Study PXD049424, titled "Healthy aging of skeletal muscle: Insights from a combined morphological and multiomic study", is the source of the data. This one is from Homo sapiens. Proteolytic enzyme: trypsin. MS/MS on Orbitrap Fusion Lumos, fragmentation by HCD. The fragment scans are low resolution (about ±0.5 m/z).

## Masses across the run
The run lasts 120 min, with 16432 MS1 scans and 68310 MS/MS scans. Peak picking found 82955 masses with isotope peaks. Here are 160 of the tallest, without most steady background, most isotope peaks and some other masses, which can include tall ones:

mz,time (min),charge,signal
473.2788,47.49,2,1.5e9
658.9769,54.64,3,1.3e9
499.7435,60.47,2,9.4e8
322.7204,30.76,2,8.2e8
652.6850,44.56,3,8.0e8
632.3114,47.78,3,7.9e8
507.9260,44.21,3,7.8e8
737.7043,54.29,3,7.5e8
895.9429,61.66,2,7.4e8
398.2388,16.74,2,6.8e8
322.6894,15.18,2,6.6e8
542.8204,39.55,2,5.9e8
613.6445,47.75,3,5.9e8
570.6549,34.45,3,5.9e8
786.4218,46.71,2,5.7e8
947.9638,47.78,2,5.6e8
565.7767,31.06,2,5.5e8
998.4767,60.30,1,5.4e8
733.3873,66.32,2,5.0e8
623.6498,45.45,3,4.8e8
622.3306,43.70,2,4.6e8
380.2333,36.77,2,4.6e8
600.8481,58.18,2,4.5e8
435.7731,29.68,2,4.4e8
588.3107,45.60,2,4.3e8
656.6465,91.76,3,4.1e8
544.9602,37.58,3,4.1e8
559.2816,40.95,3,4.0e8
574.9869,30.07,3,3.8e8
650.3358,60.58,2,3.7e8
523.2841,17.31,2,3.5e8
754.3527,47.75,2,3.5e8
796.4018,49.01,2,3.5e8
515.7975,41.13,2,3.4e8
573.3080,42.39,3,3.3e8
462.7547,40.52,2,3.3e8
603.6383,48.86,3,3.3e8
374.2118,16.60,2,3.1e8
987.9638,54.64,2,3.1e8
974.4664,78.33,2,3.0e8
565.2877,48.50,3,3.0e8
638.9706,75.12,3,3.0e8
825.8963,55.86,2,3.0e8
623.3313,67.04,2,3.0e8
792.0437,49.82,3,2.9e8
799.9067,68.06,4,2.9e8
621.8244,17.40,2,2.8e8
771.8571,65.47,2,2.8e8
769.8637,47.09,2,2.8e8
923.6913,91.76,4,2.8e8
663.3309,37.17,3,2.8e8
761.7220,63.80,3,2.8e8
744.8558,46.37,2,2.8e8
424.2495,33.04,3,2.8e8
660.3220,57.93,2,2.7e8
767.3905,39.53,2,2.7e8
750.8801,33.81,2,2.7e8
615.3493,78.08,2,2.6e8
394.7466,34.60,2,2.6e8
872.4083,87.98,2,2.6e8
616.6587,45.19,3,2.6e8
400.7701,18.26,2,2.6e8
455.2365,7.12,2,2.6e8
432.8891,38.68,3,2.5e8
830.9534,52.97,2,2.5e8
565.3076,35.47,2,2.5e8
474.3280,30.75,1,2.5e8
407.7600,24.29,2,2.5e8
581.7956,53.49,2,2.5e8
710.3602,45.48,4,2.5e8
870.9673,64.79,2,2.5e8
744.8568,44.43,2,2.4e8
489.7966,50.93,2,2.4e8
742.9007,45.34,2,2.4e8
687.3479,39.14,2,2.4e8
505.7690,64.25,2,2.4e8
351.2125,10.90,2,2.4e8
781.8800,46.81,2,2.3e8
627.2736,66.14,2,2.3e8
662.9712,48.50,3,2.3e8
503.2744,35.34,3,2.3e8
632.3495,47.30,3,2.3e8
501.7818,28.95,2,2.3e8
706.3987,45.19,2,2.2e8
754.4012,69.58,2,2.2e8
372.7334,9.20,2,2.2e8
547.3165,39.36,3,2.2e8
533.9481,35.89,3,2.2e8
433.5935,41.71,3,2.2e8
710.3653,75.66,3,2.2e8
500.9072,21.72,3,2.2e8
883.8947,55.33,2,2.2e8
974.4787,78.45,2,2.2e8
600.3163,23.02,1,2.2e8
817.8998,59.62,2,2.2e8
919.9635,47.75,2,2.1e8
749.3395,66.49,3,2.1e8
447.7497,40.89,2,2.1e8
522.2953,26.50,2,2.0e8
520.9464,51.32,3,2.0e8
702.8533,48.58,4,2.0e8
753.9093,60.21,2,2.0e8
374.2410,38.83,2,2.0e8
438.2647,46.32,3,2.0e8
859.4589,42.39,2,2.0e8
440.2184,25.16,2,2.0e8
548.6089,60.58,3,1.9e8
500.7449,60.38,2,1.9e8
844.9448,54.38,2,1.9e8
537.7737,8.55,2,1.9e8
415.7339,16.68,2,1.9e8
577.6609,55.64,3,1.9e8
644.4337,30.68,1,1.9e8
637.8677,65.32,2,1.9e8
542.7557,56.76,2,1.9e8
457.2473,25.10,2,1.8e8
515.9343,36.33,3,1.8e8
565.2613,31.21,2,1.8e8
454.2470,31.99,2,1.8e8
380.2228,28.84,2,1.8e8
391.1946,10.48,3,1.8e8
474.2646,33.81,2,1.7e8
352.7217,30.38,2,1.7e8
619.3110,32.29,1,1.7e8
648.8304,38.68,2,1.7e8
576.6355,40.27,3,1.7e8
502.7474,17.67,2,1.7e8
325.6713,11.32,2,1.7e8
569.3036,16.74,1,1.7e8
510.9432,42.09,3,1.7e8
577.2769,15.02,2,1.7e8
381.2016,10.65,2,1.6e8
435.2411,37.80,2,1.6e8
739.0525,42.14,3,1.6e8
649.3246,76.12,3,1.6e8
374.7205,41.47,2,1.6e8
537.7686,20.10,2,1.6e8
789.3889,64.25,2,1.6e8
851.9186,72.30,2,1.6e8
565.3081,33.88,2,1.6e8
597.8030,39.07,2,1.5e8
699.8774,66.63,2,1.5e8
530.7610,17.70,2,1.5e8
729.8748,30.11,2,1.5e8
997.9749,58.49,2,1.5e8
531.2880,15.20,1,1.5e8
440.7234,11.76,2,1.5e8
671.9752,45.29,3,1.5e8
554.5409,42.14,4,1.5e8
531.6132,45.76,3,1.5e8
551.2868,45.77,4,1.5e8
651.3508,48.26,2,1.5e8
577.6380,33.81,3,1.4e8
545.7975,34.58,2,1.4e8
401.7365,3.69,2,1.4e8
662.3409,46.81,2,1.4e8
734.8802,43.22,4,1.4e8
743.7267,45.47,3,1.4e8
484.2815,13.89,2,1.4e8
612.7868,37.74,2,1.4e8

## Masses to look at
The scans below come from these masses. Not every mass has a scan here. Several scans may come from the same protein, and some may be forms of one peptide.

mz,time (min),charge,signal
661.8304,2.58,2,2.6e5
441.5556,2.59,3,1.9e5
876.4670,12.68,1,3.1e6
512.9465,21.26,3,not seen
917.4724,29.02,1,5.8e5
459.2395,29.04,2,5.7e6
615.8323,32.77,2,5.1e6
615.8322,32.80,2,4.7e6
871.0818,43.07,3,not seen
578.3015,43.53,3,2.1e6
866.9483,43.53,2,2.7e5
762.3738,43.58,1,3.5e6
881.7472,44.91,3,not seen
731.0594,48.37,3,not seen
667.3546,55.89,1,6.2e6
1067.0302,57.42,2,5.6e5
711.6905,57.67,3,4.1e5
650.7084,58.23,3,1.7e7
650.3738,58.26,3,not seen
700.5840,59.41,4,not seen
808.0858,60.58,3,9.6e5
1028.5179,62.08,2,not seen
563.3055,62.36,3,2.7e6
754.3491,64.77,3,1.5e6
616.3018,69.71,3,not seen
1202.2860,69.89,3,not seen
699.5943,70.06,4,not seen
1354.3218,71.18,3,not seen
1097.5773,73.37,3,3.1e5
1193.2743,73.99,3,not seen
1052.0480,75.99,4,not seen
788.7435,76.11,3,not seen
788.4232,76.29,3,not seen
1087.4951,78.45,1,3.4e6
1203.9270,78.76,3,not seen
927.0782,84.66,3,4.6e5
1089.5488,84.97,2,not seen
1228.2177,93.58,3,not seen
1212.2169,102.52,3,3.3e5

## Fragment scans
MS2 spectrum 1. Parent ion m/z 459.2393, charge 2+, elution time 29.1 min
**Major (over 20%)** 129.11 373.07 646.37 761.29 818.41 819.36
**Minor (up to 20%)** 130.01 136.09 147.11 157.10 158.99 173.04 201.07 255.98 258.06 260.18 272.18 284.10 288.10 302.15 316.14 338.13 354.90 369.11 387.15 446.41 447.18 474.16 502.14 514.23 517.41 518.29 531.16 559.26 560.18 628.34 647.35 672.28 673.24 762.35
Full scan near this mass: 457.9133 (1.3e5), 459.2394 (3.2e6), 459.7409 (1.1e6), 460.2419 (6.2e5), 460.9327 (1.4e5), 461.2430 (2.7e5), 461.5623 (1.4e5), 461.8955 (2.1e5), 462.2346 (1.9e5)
ID: VGDEAWIK
Posterior probability: 99%
Not ruled out: none
Fragment annotation: a2 or y1-H2O (129.11) | y1 (147.11) | b2 (157.10) | Imm-W (158.99) | y2 (260.18) | b3 (272.18) | y3 (446.41) | y4 (517.41) | y4 M+1 (518.29) | y5-H2O (628.34) | y5 (646.37) | y5 M+1 (647.35) | y6 (761.29) | y6 M+1 (762.35) | y7 (818.41) | y7 M+1 (819.36)

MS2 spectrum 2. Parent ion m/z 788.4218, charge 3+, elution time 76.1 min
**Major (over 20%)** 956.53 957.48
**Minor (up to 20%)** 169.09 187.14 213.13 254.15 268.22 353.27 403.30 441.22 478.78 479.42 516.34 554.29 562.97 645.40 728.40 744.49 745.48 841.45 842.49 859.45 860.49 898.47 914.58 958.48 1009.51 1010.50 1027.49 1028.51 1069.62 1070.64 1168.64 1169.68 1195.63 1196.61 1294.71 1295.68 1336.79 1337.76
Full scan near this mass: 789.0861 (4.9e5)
ID: ISAINDAGVGEPAVIPDVEIVER
Posterior probability: 99%
Not ruled out: none
Fragment annotation: b3-H2O (254.15) | y3 (403.30) | y8^2 (478.78) | y4 (516.34) | b12^2 (562.97) | y5 (645.40) | y6 (744.49) | y6 M+1 (745.48) | y7 (859.45) | y7 M+1 (860.49) | b10 (898.47) | y8 (956.53) | y8 M+1 (957.48) | b11-H2O (1009.51) | b11-NH3 (1010.50) | b11 (1027.49) | b11 M+1 (1028.51) | y9 (1069.62) | y9 M+1 (1070.64) | y10 (1168.64) | y10 M+1 (1169.68) | b13 (1195.63) | b13 M+1 (1196.61) | b14 (1294.71) | b14 M+1 (1295.68) | y12 (1336.79) | y12 M+1 (1337.76)

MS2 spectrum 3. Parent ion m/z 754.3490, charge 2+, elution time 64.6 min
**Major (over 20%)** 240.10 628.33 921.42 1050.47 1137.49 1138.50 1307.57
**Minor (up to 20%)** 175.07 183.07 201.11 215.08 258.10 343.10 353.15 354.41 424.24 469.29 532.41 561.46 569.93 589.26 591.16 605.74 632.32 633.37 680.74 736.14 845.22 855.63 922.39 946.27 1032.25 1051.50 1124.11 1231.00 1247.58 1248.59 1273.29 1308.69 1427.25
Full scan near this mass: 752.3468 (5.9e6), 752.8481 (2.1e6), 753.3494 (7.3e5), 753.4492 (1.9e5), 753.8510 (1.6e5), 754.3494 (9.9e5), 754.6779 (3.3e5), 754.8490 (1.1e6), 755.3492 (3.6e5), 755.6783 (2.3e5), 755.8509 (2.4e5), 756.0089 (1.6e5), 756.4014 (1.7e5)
ID: VTGLSEGCEYFFR
Posterior probability: 90%
Not ruled out: none
Fragment annotation: y1 (175.07) | b2-H2O (183.07) | b2 (201.11) | b3-H2O (240.10) | b3 (258.10) | b4-H2O (353.15) | y3 (469.29) | y4 (632.32) | y7 (921.42) | y7 M+1 (922.39) | y8 (1050.47) | y8 M+1 (1051.50) | y9 (1137.49) | y9 M+1 (1138.50) | y11 (1307.57) | y11 M+1 (1308.69)

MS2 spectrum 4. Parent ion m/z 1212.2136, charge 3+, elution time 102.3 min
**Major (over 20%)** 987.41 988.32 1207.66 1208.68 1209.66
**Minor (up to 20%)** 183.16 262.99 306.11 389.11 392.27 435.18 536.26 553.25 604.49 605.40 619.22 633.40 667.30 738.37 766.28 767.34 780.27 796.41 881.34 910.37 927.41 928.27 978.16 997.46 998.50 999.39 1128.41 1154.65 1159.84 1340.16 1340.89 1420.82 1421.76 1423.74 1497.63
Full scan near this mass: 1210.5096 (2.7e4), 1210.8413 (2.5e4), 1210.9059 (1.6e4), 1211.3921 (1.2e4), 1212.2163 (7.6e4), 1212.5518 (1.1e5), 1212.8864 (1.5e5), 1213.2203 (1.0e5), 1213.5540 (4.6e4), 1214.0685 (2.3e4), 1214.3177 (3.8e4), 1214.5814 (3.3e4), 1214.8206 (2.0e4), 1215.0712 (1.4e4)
ID: FDEVSSDFVTFSWDPPENDGGVPISNYVVEMR
Posterior probability: 90%
Not ruled out: none
Fragment annotation: b2 (262.99) | y2 (306.11) | b3 (392.27) | y3 (435.18) | y10^2 (604.49) | y5 (633.40) | b7 (780.27) | y6 (796.41) | y7 (910.37) | b8 (927.41) | y18-H2O^2 (978.16) | y18^2 (987.41) | y8 (997.46) | y8 M+1 (998.50) | y10 (1207.66) | y10 M+1 (1208.68) | y13 (1420.82) | y13 M+1 (1421.76)

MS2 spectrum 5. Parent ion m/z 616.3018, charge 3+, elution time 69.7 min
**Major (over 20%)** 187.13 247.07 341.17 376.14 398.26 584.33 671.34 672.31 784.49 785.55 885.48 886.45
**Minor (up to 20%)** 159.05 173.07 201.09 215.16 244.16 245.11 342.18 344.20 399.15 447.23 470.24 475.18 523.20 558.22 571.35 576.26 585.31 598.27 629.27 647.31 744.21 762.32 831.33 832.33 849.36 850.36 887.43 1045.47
ID: MDEVTADSITLSWGPPK
Posterior probability: 99%
Not ruled out: none
Fragment annotation: Imm-W (159.05) | y2 (244.16) | b2 (247.07) | y3 (341.17) | b3 (376.14) | y4 (398.26) | y4 M+1 (399.15) | a4 (447.23) | b4 (475.18) | b10-H2O^2 (523.20) | b5-H2O (558.22) | b5 (576.26) | y5 (584.33) | y5 M+1 (585.31) | b6-H2O (629.27) | b6 (647.31) | y6 (671.34) | y6 M+1 (672.31) | b7-H2O (744.21) | b7 (762.32) | y7 (784.49) | y7 M+1 (785.55) | b8-H2O (831.33) | b8-H2O M+1 (832.33) | b8 (849.36) | b8 M+1 (850.36) | y8 (885.48) | y8 M+1 (886.45) | b10-H2O (1045.47)

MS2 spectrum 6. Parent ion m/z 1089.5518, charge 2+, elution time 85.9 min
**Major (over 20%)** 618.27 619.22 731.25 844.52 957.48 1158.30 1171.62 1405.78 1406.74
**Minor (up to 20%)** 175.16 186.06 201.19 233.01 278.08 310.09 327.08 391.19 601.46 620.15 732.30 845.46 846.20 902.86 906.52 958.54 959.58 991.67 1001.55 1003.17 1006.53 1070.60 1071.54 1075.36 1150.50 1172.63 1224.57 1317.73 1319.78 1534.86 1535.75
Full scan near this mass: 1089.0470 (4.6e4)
ID: ANIENTESFTLLIIPECNR via the M+1 peak
Posterior probability: 90%
Not ruled out: none
Fragment annotation: y1 (175.16) | b2 (186.06) | y5 (618.27) | y5 M+1 (619.22) | y6 (731.25) | y6 M+1 (732.30) | y7 (844.52) | y8 (957.48) | y8 M+1 (958.54) | b9 (1006.53) | y9 (1070.60) | y9 M+1 (1071.54) | y10 (1171.62) | y10 M+1 (1172.63) | y12 (1405.78) | y12 M+1 (1406.74) | y13 (1534.86) | y13 M+1 (1535.75)

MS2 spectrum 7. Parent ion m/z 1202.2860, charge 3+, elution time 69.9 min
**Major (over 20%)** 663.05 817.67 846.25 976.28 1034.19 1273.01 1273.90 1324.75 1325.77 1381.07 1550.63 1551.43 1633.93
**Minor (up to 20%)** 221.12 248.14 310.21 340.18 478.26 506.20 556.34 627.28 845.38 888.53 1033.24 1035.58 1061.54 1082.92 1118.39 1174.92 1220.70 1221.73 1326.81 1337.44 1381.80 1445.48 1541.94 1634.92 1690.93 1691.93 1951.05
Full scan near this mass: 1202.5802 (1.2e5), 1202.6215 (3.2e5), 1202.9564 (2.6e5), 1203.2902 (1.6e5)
ID: YGVGEPLESEPVLAVNPYGPPDPPKNPEVTTITK
Posterior probability: 90%
Not ruled out: none
Fragment annotation: b2 (221.12) | y2 (248.14) | a5 (478.26) | b5 (506.20) | y12^2 (663.05) | y15^2 (817.67) | b8 (845.38) | y16^2 (846.25) | y8 (888.53) | y18^2 (976.28) | y19^2 (1033.24) | y29^3 (1034.19) | b10 (1061.54) | y20^2 (1082.92) | y21^2 (1118.39) | y22^2 (1174.92) | y24^2 (1273.01) | y12 (1324.75) | y12 M+1 (1325.77) | y25^2 (1337.44) | y26^2 (1381.07) | y27^2 (1445.48) | y29^2 (1550.63) | y15 (1633.93) | y15 M+1 (1634.92) | y16 (1690.93) | y16 M+1 (1691.93) | y18 (1951.05)

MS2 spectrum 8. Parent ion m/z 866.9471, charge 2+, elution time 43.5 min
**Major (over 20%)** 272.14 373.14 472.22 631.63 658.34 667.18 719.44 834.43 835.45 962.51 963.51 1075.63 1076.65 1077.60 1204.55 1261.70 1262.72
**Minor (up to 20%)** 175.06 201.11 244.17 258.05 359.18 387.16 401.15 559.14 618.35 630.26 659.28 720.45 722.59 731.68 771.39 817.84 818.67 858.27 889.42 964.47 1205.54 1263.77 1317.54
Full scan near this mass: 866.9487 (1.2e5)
Against scan 1, the neutral mass is about 815.42 Da heavier. Shared peaks include that scan's b3. Shifted by that mass: that scan's y1 to 962.51 (y9 here), y2 to 1075.63 (y10 here), y3 to 1261.70 (y11 here).
ID: VGDEAWIKDTTGTALR
Posterior probability: 99%
Not ruled out: none
Fragment annotation: y1 (175.06) | a3 (244.17) | b3 (272.14) | y3 (359.18) | a4 (373.14) | b4 (401.15) | b5 (472.22) | y6 (618.35) | a6 (630.26) | y11^2 (631.63) | b6 (658.34) | b6 M+1 (659.28) | y12^2 (667.18) | y7 (719.44) | y7 M+1 (720.45) | y13-H2O^2 (722.59) | y13^2 (731.68) | b7 (771.39) | y8 (834.43) | parent-H2O^2 (858.27) | y9 (962.51) | y9 M+1 (963.51) | y10 (1075.63) | y10 M+1 (1076.65) | y11 (1261.70)

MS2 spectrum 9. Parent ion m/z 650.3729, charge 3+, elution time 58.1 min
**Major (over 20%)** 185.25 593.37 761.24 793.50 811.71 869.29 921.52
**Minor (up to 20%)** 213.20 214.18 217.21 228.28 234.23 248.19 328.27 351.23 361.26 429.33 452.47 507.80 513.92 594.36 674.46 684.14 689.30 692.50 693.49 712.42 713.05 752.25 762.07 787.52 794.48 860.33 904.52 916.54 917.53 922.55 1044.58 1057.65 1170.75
ID: VLDTPGPVLNLRPTDITK
Posterior probability: 99%
Not ruled out: none
Fragment annotation: a2 (185.25) | b2 (213.20) | y2 (248.19) | b3 (328.27) | y3 (361.26) | b4 (429.33) | y14^3 (507.80) | y6 (674.46) | y12^2 (684.14) | y13^2 (712.42) | y14^2 (761.24) | y15^2 (811.71) | y16^2 (869.29) | y17-H2O^2 (916.54) | y9 (1057.65) | y10 (1170.75)

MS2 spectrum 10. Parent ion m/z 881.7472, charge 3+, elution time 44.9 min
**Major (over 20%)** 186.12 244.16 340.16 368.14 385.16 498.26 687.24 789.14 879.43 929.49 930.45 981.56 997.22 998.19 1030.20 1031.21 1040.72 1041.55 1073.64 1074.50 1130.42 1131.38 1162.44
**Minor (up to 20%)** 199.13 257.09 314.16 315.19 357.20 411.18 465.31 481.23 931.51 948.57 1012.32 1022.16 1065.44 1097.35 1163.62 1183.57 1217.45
ID: NAAGAISPPSEPSDAITC[+31.9898]RDDVEAPK
Posterior probability: 30%
Not ruled out: none
Fragment annotation: b2 (186.12) | y2 (244.16) | b3 (257.09) | b4 (314.16) | y3 (315.19) | a5 (357.20) | b5-NH3 (368.14) | b5 (385.16) | y8^2 (465.31) | b6-NH3 (481.23) | b6 (498.26) | y19^3 (687.24) | y8 (929.49) | y8 M+1 (930.45) | y18^2 (981.56) | y19^2 (1030.20) | y20^2 (1073.64) | y21^2 (1130.42)

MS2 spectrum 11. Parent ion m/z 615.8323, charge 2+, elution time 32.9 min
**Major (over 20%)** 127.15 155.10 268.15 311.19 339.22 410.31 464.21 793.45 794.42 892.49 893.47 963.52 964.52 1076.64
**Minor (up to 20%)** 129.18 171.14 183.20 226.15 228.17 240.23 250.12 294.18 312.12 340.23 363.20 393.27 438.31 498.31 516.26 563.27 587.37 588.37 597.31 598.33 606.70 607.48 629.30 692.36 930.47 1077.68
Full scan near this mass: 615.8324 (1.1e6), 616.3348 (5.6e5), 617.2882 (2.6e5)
ID: GPLAVTEVTSEK
Posterior probability: 99%
Not ruled out: none
Fragment annotation: a2 (127.15) | y1-H2O (129.18) | b2 (155.10) | a3 (240.23) | b3-H2O (250.12) | b3 (268.15) | a4 (311.19) | b4 (339.22) | y3 (363.20) | a5 (410.31) | b5 (438.31) | y4 (464.21) | y5 (563.27) | y11^2 (587.37) | parent-H2O^2 (606.70) | y6 (692.36) | y7 (793.45) | y7 M+1 (794.42) | y8 (892.49) | y8 M+1 (893.47) | y9 (963.52) | y9 M+1 (964.52) | y10 (1076.64) | y10 M+1 (1077.68)

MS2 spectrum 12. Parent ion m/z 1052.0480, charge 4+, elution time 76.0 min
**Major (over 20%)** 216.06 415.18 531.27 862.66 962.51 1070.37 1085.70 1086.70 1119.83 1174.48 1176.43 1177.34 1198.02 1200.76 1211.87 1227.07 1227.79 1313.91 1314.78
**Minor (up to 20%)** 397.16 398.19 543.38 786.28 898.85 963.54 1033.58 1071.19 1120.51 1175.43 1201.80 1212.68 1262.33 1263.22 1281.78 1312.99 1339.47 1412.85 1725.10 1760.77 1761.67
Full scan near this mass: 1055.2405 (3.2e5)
ID: NTAGAISAPSESTETIICKDEYEAPTIVLDPTIKDGLTIK
Posterior probability: 90%
Not ruled out: none
Fragment annotation: b2 (216.06) | b5-H2O (397.16) | b5-NH3 (398.19) | b5 (415.18) | y5 (531.27) | y10^2 (543.38) | y16^2 (862.66) | y18^2 (962.51) | y10 (1085.70) | y10 M+1 (1086.70) | y33^3 or b23-NH3^2 (1198.02) | y11 (1200.76) | y11 M+1 (1201.80) | y34^3 (1227.07) | y12 (1313.91) | y12 M+1 (1314.78) | y13 (1412.85) | y32^2 (1760.77)

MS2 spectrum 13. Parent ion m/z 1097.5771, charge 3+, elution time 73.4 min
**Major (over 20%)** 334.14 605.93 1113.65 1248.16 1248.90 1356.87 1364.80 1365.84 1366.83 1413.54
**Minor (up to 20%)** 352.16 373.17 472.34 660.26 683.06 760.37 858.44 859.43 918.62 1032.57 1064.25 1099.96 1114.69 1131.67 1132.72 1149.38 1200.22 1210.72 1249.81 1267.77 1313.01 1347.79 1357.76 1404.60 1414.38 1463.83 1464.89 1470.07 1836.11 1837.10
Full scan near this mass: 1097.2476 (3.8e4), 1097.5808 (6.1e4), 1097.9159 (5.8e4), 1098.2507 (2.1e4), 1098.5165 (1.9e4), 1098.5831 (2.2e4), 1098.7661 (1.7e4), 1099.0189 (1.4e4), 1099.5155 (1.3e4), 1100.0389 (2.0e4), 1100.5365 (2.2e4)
ID: STYLNSEPTVAQYPFKVPGPPGTPVVTLSSR via the M+1 peak
Posterior probability: 80%
Not ruled out: STYLNSEPTVAQ[Deamidated]YPFKVPGPPGTPVVTLSSR, probability 5%
A deamidated peptide is hard to tell from a heavier isotope of the unmodified one.
Fragment annotation for the first candidate: b3-H2O (334.14) | b3 (352.16) | y12^2 (605.93) | y14^2 (683.06) | y8 (858.44) | y18^2 (918.62) | y20^2 (1064.25) | y21^2 (1099.96) | y11 (1113.65) | y11 M+1 (1114.69) | y22^2 (1149.38) | y12 (1210.72) | y24^2 (1248.16) | y13 (1267.77) | y25^2 (1313.01) | y14 (1364.80) | y14 M+1 (1365.84) | y27^2 (1413.54) | y15 (1463.83) | y15 M+1 (1464.89) | y28^2 (1470.07) | y18 (1836.11) | y18 M+1 (1837.10)

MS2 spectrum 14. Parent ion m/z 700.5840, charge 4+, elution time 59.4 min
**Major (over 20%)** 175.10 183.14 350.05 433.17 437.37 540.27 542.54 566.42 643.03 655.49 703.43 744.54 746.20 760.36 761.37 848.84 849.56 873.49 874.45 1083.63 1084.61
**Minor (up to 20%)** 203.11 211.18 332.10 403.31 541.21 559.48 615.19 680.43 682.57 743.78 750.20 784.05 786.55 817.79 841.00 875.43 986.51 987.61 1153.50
ID: DSM[Oxidation]TISWHEPLSDGGSPILGYHVER
Posterior probability: 99%
Not ruled out: none
Fragment annotation: y1 (175.10) | b2 (203.11) | b3-H2O (332.10) | b3 (350.05) | y3 (403.31) | b4-H2O (433.17) | y7^2 (437.37) | y4 (540.27) | y4 M+1 (541.21) | y9^2 (542.54) | y16^3 (566.42) | y12^2 (643.03) | y5 (703.43) | y14^2 (743.78) | y20^3 (746.20) | y6 (760.36) | y6 M+1 (761.37) | y21^3 (784.05) | y22^3 (817.79) | y16^2 (848.84) | y7 (873.49) | y7 M+1 (874.45) | y8 (986.51) | y8 M+1 (987.61) | y9 (1083.63) | y9 M+1 (1084.61) | y10-NH3 (1153.50)

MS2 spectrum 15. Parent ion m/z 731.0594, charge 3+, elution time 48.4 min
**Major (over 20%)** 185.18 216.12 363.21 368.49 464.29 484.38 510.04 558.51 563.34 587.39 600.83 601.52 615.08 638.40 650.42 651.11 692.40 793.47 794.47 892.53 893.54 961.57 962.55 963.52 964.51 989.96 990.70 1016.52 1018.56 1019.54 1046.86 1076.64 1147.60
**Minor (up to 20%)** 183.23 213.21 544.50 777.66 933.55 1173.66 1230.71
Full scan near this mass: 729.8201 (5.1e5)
Relative to scan 11, this peptide measures about 960.51 Da heavier. Shared peaks include that scan's y4, y5, y6, y7, y8, y9, y10 and y11^2.
ID: VLDRPGPPEGPLAVTEVTSEK
Posterior probability: 99%
Not ruled out: none
Fragment annotation: a2 (185.18) | b2 (213.21) | y3 (363.21) | b7^2 (368.49) | y4 (464.29) | b4 (484.38) | b10^2 (510.04) | b11^2 (558.51) | y5 (563.34) | y11^2 (587.39) | b12^2 (615.08) | b6 (638.40) | b13^2 (650.42) | y6 (692.40) | y15^2 (777.66) | y7 (793.47) | y7 M+1 (794.47) | y8 (892.53) | y8 M+1 (893.54) | a9 (933.55) | b9 (961.57) | b9 M+1 (962.55) | y9 (963.52) | y9 M+1 (964.51) | y19^2 (989.96) | b10 (1018.56) | b10 M+1 (1019.54) | y20^2 (1046.86) | y10 (1076.64) | y11 (1173.66) | y12 (1230.71)

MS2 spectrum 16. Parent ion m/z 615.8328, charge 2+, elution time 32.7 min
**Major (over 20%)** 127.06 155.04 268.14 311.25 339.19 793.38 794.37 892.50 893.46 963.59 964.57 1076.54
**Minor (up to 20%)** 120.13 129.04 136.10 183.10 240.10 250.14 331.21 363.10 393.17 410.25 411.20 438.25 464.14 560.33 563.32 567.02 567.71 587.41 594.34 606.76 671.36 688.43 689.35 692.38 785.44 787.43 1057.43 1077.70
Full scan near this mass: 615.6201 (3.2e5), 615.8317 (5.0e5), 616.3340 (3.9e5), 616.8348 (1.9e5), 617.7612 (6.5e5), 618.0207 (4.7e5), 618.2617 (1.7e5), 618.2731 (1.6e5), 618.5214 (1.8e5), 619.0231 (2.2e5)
Same precursor as scan 11 and at about the same time. Recurring here: that scan's y4, y5, y6, y7, y8, y9, y10 and y11^2.
ID: GPLAVTEVTSEK
Posterior probability: 99%
Not ruled out: none
Fragment annotation: a2 (127.06) | y1-H2O (129.04) | b2 (155.04) | a3 (240.10) | b3-H2O (250.14) | b3 (268.14) | b4 (339.19) | y3 (363.10) | a5 (410.25) | b5 (438.25) | y4 (464.14) | y5 (563.32) | y11^2 (587.41) | parent-H2O^2 (606.76) | y6 (692.38) | y7 (793.38) | y7 M+1 (794.37) | y8 (892.50) | y8 M+1 (893.46) | y9 (963.59) | y9 M+1 (964.57) | y10 (1076.54) | y10 M+1 (1077.70)

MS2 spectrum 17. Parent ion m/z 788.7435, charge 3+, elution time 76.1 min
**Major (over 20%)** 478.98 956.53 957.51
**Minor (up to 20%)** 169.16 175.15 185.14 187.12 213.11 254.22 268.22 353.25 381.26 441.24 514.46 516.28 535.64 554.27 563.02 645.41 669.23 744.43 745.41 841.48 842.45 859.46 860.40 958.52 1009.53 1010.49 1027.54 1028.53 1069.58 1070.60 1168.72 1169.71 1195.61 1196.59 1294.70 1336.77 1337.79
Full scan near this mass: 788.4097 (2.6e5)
ID: ISAIN[Deamidated]DAGVGEPAVIPDVEIVER
Posterior probability: 30%
Not ruled out: ISAINDAGVGEPAVIPDVEIVER via the M+1 peak, probability 10%
Fragment annotation for the first candidate: y1 (175.15) | b3-H2O (254.22) | y8^2 (478.98) | y4 (516.28) | b12-H2O^2 (554.27) | y5 (645.41) | y6 (744.43) | y6 M+1 (745.41) | y7-H2O (841.48) | y7 (859.46) | y8 (956.53) | y8 M+1 (957.51) | b11-H2O (1010.49) | y9 (1069.58) | y9 M+1 (1070.60) | y10 (1168.72) | y10 M+1 (1169.71) | y12 (1336.77) | y12 M+1 (1337.79)

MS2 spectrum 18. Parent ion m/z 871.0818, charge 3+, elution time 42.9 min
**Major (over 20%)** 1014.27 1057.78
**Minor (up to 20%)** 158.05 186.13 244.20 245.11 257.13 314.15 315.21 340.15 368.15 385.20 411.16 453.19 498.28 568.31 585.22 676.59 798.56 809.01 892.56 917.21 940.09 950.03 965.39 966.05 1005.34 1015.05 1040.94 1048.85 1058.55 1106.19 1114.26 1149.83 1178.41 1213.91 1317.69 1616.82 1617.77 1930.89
ID: NAAGAISPPSEPSDAITCRDDVEAPK
Posterior probability: 90%
Not ruled out: none
Fragment annotation: b2 (186.13) | y2 (244.20) | b3 (257.13) | b4 (314.15) | b5-NH3 (368.15) | b5 (385.20) | b6 (498.28) | b7-NH3 (568.31) | b7 (585.22) | y19^3 (676.59) | y15^2 (809.01) | y17^2 (917.21) | y18^2 (965.39) | y19^2 (1014.27) | y20^2 (1057.78) | y21^2 (1114.26) | y22^2 (1149.83) | y23^2 (1178.41) | y24^2 (1213.91) | y12 (1317.69) | y15 (1616.82) | y15 M+1 (1617.77)

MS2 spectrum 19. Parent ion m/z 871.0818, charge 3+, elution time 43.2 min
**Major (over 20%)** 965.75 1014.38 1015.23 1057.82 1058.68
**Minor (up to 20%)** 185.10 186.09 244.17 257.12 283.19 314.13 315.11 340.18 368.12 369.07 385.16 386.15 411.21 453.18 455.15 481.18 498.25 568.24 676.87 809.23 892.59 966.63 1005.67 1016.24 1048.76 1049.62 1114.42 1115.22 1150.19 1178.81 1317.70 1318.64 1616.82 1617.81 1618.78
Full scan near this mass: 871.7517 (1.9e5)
The same precursor as scan 18 and at about the same time. The peaks in common include scan 18's y2, y12, y15, y15^2, y18^2, y19^2, y20^2 and y21^2.
ID: NAAGAISPPSEPSDAITCRDDVEAPK
Posterior probability: 90%
Not ruled out: none
Fragment annotation: b2 (186.09) | y2 (244.17) | b3 (257.12) | b4 (314.13) | b5-NH3 (368.12) | b5 (385.16) | b5 M+1 (386.15) | b6-NH3 (481.18) | b6 (498.25) | b7-NH3 (568.24) | y15^2 (809.23) | y18^2 (965.75) | y19-NH3^2 (1005.67) | y19^2 (1014.38) | y20^2 (1057.82) | y21^2 (1114.42) | y12 (1317.70) | y15 (1616.82)

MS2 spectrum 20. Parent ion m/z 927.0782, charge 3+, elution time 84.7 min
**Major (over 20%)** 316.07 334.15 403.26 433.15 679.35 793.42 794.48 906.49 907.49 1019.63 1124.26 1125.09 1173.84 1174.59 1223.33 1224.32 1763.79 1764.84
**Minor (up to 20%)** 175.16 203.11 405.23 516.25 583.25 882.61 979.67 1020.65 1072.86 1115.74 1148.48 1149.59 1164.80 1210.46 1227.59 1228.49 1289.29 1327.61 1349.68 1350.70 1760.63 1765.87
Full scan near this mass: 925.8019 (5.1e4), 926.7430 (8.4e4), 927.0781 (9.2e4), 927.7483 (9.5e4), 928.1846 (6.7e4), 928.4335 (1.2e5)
ID: DSMVVCWGHPDSDGGSEIIN[+0.9840]YIVER
Posterior probability: 25%
Not ruled out: none
Fragment annotation: y1 (175.16) | b2 (203.11) | b3-H2O (316.07) | b3 (334.15) | y3 (403.26) | a4 (405.23) | b4 (433.15) | y4 (516.25) | y5 (679.35) | y7 (907.49) | y19^2 (1072.86) | y20-H2O^2 (1115.74) | y20^2 or b21-NH3^2 (1124.26) | y9 (1149.59) | y21^2 (1173.84) | b11-NH3 (1210.46) | y22^2 (1223.33) | b11 (1227.59) | y23^2 (1289.29)

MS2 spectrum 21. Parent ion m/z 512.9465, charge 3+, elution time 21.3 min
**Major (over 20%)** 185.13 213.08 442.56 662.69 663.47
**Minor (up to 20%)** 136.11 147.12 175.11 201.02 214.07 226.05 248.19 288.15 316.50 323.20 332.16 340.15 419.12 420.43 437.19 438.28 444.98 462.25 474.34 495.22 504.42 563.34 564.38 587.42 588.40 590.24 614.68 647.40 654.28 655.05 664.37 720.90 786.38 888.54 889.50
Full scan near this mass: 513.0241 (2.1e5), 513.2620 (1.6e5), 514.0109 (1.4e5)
Compared with scan 7, the neutral mass is about 2068.02 Da lighter. Shared peaks include that scan's y2, y8 and y12^2.
ID: PDPPKNPEVTTITK
Posterior probability: 99%
Not ruled out: none
Fragment annotation: y1 (147.12) | a2 (185.13) | b2 (213.08) | y2 (248.19) | y12^3 (442.56) | y8^2 (444.98) | y4 (462.25) | y5 (563.34) | y5 M+1 (564.38) | y11^2 (614.68) | y12^2 (662.69) | y8 (888.54)

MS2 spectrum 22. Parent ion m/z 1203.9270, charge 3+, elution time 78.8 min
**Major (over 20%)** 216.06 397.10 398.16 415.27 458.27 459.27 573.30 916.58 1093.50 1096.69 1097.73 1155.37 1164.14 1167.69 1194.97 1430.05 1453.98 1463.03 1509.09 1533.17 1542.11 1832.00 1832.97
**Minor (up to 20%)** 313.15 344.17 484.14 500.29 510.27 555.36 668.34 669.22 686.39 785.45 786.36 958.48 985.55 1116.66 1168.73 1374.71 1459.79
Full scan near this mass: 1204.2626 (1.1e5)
ID: NTAGAISAPSESTETIIC[+31.9898]KDEYEAPTIVLDPTIK
Posterior probability: 30%
Not ruled out: none
Fragment annotation: b2 (216.06) | b4 (344.17) | b5-H2O (397.10) | b5-NH3 (398.16) | b5 (415.27) | y4 (458.27) | y4 M+1 (459.27) | b6-H2O (510.27) | y5-H2O (555.36) | y5 (573.30) | b8-H2O (668.34) | y6 or b8 (686.39) | y7 (785.45) | y16^2 (916.58) | y10 (1096.69) | y10 M+1 (1097.73) | y11 (1167.69) | y11 M+1 (1168.73) | b28-H2O^2 or y26-H2O^2 (1453.98) | y13 (1459.79) | y26^2 or b28^2 (1463.03) | y28^2 (1542.11) | y16 (1832.00) | y16 M+1 (1832.97)

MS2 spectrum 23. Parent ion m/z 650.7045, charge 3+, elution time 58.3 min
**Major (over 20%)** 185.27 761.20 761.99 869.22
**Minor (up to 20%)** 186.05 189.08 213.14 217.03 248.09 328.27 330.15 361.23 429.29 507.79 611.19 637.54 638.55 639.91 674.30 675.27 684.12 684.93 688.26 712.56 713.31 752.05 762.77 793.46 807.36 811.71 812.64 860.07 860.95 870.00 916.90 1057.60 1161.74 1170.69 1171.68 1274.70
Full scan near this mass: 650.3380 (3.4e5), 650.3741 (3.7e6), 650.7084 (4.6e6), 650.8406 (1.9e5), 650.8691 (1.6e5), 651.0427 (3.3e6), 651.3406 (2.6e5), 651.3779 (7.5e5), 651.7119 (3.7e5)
ID: VLDTPGPVLNLRPTDITK via the M+1 peak
Posterior probability: 85%
Not ruled out: none
Fragment annotation: a2 (185.27) | b2 (213.14) | y2 (248.09) | b3 (328.27) | y3 (361.23) | b4 (429.29) | y14^3 (507.79) | y6 (674.30) | y12^2 (684.12) | y13^2 (712.56) | y14-H2O^2 (752.05) | y14^2 (761.20) | y15^2 (811.71) | y16-H2O^2 (860.07) | y16^2 (869.22) | y9 (1057.60) | y10 (1170.69) | y10 M+1 (1171.68)

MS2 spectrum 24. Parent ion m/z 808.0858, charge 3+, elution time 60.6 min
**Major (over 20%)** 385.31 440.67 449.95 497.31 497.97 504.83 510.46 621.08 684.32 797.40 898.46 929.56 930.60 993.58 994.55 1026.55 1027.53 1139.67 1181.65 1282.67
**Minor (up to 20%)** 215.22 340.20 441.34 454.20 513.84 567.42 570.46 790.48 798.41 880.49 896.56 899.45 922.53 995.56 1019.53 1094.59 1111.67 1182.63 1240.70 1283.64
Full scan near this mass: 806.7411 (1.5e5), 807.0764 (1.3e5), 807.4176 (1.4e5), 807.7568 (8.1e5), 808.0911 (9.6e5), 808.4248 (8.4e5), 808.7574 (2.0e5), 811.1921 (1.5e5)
ID: DIRPSDITQITSTPTSSM[Oxidation]LTIK via the M+1 peak
Posterior probability: 80%
Not ruled out: none
Fragment annotation: b3 (385.31) | b8^2 (449.95) | y9^2 (497.31) | b9^2 (513.84) | b10^2 (570.46) | b11^2 (621.08) | b6 (684.32) | b7 (797.40) | b7 M+1 (798.41) | b8-H2O (880.49) | y8 (896.56) | b8 (898.46) | b8 M+1 (899.45) | y9 (993.58) | y9 M+1 (994.55) | b9 (1026.55) | b9 M+1 (1027.53) | y10 (1094.59) | a10 (1111.67) | b10 (1139.67) | y11 (1181.65) | y11 M+1 (1182.63) | b11 (1240.70) | y12 (1282.67) | y12 M+1 (1283.64)

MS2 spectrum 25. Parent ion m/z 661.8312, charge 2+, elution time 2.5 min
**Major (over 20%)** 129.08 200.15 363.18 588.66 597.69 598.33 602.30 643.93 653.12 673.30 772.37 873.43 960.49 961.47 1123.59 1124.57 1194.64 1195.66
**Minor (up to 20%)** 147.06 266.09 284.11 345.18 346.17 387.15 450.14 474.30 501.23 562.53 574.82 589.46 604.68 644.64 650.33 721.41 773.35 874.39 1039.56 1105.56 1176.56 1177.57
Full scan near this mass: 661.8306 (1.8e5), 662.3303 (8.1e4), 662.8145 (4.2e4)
ID: KAYSTVATNCHK
Posterior probability: 90%
Not ruled out: none
Fragment annotation: y1-H2O (129.08) | y1 (147.06) | b2 (200.15) | y2-H2O (266.09) | y2 (284.11) | b3-H2O (345.18) | b3 (363.18) | y3 (387.15) | b4 (450.14) | y4 (501.23) | y10^2 (562.53) | y5 (602.30) | b6 (650.33) | parent-H2O^2 (653.12) | y6 (673.30) | b7 (721.41) | y7 (772.37) | y7 M+1 (773.35) | y8 (873.43) | y8 M+1 (874.39) | y9 (960.49) | y9 M+1 (961.47) | b10 (1039.56) | y10-H2O (1105.56) | y10 (1123.59) | y10 M+1 (1124.57) | b11 (1176.56) | y11 (1194.64) | y11 M+1 (1195.66)

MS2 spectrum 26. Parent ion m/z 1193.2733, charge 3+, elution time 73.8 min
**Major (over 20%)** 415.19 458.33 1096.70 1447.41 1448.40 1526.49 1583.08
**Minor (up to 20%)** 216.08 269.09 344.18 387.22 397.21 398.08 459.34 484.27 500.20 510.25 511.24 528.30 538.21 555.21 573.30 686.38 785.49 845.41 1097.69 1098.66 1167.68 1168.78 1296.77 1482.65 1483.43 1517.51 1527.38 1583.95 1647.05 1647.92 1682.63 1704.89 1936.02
Against scan 12, the neutral mass is about 627.36 Da lighter. The peaks in common include scan 12's b2 and b5. Shifted by that mass: scan 12's y10 to 458.33 (y4 here), y11 to 573.30 (y5 here), y13 to 785.49 (y7 here).
ID: NTAGAISAPSESTETIICKDEYEAPTIVLDPTIK
Posterior probability: 90%
Not ruled out: none
Fragment annotation: b2 (216.08) | b3-H2O (269.09) | b4 (344.18) | a5 (387.22) | b5-H2O (397.21) | b5-NH3 (398.08) | b5 (415.19) | y4 (458.33) | y4 M+1 (459.34) | b6-H2O (510.25) | b6-NH3 (511.24) | b6 (528.30) | y5 (573.30) | y7 (785.49) | y10 (1096.70) | y10 M+1 (1097.69) | y11 (1167.68) | y11 M+1 (1168.78) | y12 (1296.77) | y27^2 (1482.65) | y28-NH3^2 (1517.51)

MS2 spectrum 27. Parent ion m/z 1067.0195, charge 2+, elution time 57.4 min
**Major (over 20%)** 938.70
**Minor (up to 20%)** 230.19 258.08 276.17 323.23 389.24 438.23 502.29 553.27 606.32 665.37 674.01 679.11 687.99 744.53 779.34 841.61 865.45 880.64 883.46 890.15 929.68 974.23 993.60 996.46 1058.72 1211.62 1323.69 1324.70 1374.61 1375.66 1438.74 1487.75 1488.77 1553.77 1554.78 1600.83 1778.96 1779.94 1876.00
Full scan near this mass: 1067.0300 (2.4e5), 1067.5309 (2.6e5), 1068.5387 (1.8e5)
ID: WAPPKDDGGSEITNYILEK
Posterior probability: 90%
Not ruled out: none
Fragment annotation: a2 (230.19) | y2 (276.17) | y3 (389.24) | y4 (502.29) | y5 (665.37) | y6 (779.34) | y15^2 (841.61) | y7 (880.64) | y16^2 (890.15) | y17^2 (938.70) | y18^2 (974.23) | y8 (993.60) | y12 (1323.69) | y12 M+1 (1324.70) | y13 (1438.74) | y14 (1553.77) | y14 M+1 (1554.78) | y16 (1778.96) | y16 M+1 (1779.94)

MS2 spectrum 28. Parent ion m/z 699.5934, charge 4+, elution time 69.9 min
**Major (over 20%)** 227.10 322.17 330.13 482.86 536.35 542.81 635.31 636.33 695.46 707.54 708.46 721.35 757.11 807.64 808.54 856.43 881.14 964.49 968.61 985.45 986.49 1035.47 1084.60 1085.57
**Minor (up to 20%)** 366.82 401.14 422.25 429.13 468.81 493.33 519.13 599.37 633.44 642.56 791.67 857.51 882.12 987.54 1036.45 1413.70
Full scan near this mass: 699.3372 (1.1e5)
ID: ANHVNVPECAFTVTDLVEGGKYEFR
Posterior probability: 90%
Not ruled out: none
Fragment annotation: y2 (322.17) | b7^2 (366.82) | b4 (422.25) | b9^2 (482.86) | y8^2 (493.33) | b5 (536.35) | y9^2 (542.81) | y10^2 (599.37) | b12-H2O^2 (633.44) | b6 (635.31) | b6 M+1 (636.33) | b12^2 (642.56) | parent-H2O^4 (695.46) | y12^2 (707.54) | y19^3 (721.35) | y13^2 (757.11) | y14^2 (807.64) | y7 (856.43) | y7 M+1 (857.51) | y15^2 (881.14) | b9 (964.49) | y8 (985.45) | y8 M+1 (986.49) | b10 (1035.47) | b10 M+1 (1036.45) | y9 (1084.60) | y9 M+1 (1085.57) | y12 (1413.70)

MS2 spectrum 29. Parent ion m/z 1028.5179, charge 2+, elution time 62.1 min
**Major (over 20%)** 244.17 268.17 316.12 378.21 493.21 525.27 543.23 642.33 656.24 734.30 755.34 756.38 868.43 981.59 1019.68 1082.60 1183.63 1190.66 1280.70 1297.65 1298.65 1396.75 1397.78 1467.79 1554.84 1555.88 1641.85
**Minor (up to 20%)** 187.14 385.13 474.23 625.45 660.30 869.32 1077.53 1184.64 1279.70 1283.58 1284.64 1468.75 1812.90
ID: VSVESSAVNTTLIVYDCQK
Posterior probability: 90%
Not ruled out: none
Fragment annotation: b2 (187.14) | b3-H2O (268.17) | y3 (378.21) | a5 (474.23) | y4 (493.21) | b7-H2O (642.33) | y5 (656.24) | b7 (660.30) | y13^2 (734.30) | y6 (755.34) | y6 M+1 (756.38) | y7 (868.43) | y7 M+1 (869.32) | y8 (981.59) | parent-H2O^2 (1019.68) | y9 (1082.60) | y10 (1183.63) | y10 M+1 (1184.64) | y11-H2O (1279.70) | y11-NH3 (1280.70) | b13-H2O (1283.58) | b13-NH3 (1284.64) | y11 (1297.65) | y11 M+1 (1298.65) | y12 (1396.75) | y12 M+1 (1397.78) | y13 (1467.79) | y13 M+1 (1468.75) | y14 (1554.84) | y14 M+1 (1555.88) | y15 (1641.85)

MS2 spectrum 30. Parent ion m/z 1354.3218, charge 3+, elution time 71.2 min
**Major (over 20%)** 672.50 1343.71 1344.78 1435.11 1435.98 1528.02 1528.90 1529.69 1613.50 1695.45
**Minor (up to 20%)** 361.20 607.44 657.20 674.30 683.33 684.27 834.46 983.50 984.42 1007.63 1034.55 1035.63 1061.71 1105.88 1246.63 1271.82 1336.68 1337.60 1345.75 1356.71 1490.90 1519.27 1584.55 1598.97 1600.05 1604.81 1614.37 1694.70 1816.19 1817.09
ID: VMAENEYGIGEPTETTEPVKASEAPSPPDSLNIMDITK
Posterior probability: 90%
Not ruled out: none
Fragment annotation: y3 or y6^2 (361.20) | y5 (607.44) | y12^2 or y19^3 (672.50) | b6 (674.30) | y7 (834.46) | b9 or y19^2 (1007.63) | y9 (1034.55) | y9 M+1 (1035.63) | y21^2 (1105.88) | y11 (1246.63) | y12 (1343.71) | y12 M+1 (1344.78) | y27^2 (1435.11) | y14 or y29^2 (1528.02) | y30^2 (1584.55) | y15 (1598.97) | y15 M+1 (1600.05) | b15-NH3 (1604.81) | y32^2 (1694.70) | y34^2 (1816.19)

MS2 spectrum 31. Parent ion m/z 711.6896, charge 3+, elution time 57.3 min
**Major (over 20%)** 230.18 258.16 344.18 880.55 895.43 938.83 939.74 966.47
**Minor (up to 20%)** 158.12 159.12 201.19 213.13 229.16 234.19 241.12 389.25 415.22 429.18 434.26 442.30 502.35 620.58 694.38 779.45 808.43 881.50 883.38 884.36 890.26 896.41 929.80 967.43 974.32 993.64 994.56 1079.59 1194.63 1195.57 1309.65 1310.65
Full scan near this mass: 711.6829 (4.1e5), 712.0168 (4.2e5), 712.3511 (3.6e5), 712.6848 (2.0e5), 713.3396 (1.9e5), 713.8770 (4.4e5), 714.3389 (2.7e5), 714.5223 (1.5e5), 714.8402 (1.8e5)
Same neutral mass as scan 27, at another charge and at about the same time. The peaks in common include that scan's y3, y4, y6, y7, y8, y16^2, y17^2 and y18^2.
ID: WAPPKDDGGSEITNYILEK
Posterior probability: 99%
Not ruled out: none
Fragment annotation: Imm-W (159.12) | a2 (230.18) | b2 (258.16) | y3 (389.25) | y4 (502.35) | y6 (779.45) | y7 (880.55) | y7 M+1 (881.50) | y16^2 (890.26) | b17^2 or y17-H2O^2 (929.80) | y17^2 (938.83) | y18^2 (974.32) | y8 (993.64) | y8 M+1 (994.56)

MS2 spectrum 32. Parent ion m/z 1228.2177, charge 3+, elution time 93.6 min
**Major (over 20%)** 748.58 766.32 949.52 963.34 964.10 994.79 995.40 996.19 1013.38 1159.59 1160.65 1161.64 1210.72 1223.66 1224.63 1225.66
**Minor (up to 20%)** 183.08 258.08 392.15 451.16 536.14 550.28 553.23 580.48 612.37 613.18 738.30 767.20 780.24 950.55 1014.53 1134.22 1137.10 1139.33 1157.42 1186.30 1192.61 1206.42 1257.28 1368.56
ID: FDEVSSDFVTFSW[Dioxidation]DPPENDGGVPISNYVVEM[Oxidation]R
Posterior probability: 35%
Not ruled out: none
Fragment annotation: b3 (392.15) | y3 (451.16) | y4 (550.28) | y10^2 (612.37) | b7 (780.24) | y18^2 (994.79) | y8 (1013.38) | y8 M+1 (1014.53) | y10 (1223.66) | y10 M+1 (1224.63)

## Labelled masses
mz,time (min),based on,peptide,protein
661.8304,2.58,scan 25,KAYSTVATNCHK,TTN
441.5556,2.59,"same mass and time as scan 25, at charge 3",KAYSTVATNCHK,TTN
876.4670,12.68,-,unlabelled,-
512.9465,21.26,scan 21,PDPPKNPEVTTITK,TTN
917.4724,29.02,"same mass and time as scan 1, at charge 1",VGDEAWIK,TTN
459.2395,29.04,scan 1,VGDEAWIK,TTN
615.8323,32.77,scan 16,GPLAVTEVTSEK,TTN
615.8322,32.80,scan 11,GPLAVTEVTSEK,TTN
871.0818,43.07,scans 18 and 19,NAAGAISPPSEPSDAITCRDDVEAPK,TTN
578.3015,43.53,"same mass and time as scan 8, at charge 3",VGDEAWIKDTTGTALR,TTN
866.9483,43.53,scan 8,VGDEAWIKDTTGTALR,TTN
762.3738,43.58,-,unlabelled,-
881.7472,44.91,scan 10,NAAGAISPPSEPSDAITC[+31.9898]RDDVEAPK (only a guess),"TTN, if the peptide is right"
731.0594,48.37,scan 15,VLDRPGPPEGPLAVTEVTSEK,TTN
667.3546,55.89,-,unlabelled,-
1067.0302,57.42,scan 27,WAPPKDDGGSEITNYILEK,TTN
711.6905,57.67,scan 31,WAPPKDDGGSEITNYILEK,TTN
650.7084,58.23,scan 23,VLDTPGPVLNLRPTDITK via the M+1 peak,TTN
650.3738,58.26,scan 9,VLDTPGPVLNLRPTDITK,TTN
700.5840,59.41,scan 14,DSM[Oxidation]TISWHEPLSDGGSPILGYHVER,TTN
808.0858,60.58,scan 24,DIRPSDITQITSTPTSSM[Oxidation]LTIK via the M+1 peak (uncertain),"TTN, if the peptide is right"
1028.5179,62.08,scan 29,VSVESSAVNTTLIVYDCQK,TTN
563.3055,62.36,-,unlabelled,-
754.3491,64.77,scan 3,VTGLSEGCEYFFR,TTN
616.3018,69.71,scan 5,MDEVTADSITLSWGPPK,TTN
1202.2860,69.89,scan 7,YGVGEPLESEPVLAVNPYGPPDPPKNPEVTTITK,TTN
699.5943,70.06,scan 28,ANHVNVPECAFTVTDLVEGGKYEFR,TTN
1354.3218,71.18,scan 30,VMAENEYGIGEPTETTEPVKASEAPSPPDSLNIMDITK,TTN
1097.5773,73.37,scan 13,STYLNSEPTVAQYPFKVPGPPGTPVVTLSSR via the M+1 peak (uncertain),TTN
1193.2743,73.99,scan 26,NTAGAISAPSESTETIICKDEYEAPTIVLDPTIK,TTN
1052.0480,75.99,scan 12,NTAGAISAPSESTETIICKDEYEAPTIVLDPTIKDGLTIK,TTN
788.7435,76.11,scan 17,ISAIN[Deamidated]DAGVGEPAVIPDVEIVER (only a guess),"TTN, if the peptide is right"
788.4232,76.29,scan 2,ISAINDAGVGEPAVIPDVEIVER,TTN
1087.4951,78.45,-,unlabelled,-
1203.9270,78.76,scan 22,NTAGAISAPSESTETIIC[+31.9898]KDEYEAPTIVLDPTIK (only a guess),"TTN, if the peptide is right"
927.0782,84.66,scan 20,DSMVVCWGHPDSDGGSEIIN[+0.9840]YIVER (only a guess),"TTN, if the peptide is right"
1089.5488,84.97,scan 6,ANIENTESFTLLIIPECNR via the M+1 peak,TTN
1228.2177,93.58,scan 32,FDEVSSDFVTFSW[Dioxidation]DPPENDGGVPISNYVVEM[Oxidation]R (only a guess),"TTN, if the peptide is right"
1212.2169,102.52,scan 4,FDEVSSDFVTFSWDPPENDGGVPISNYVVEMR,TTN

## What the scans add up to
- Scans 1, 2, 3, 4, 5, 6, 7, 8, 9, 11, 12, 13, 14, 15, 16, 18, 19, 21, 23, 25, 26, 27, 28, 29, 30 and 31: 22 peptides of Titin (TTN, Q8WZ42). These scans cover residues 20956-20974, 21024-21042, 21250-21274, 21279-21318, 21641-21656, 21675-21697, 21748-21766, 21791-21808, 21855-21905, 22095-22126, 22200-22224, 22362-22387, 22478-22498, 22562-22595, 22923-22934, 23177-23193 and 23251-23281 of its 34350 residues. Scans 10, 17, 20, 22, 24 and 32 may belong here too.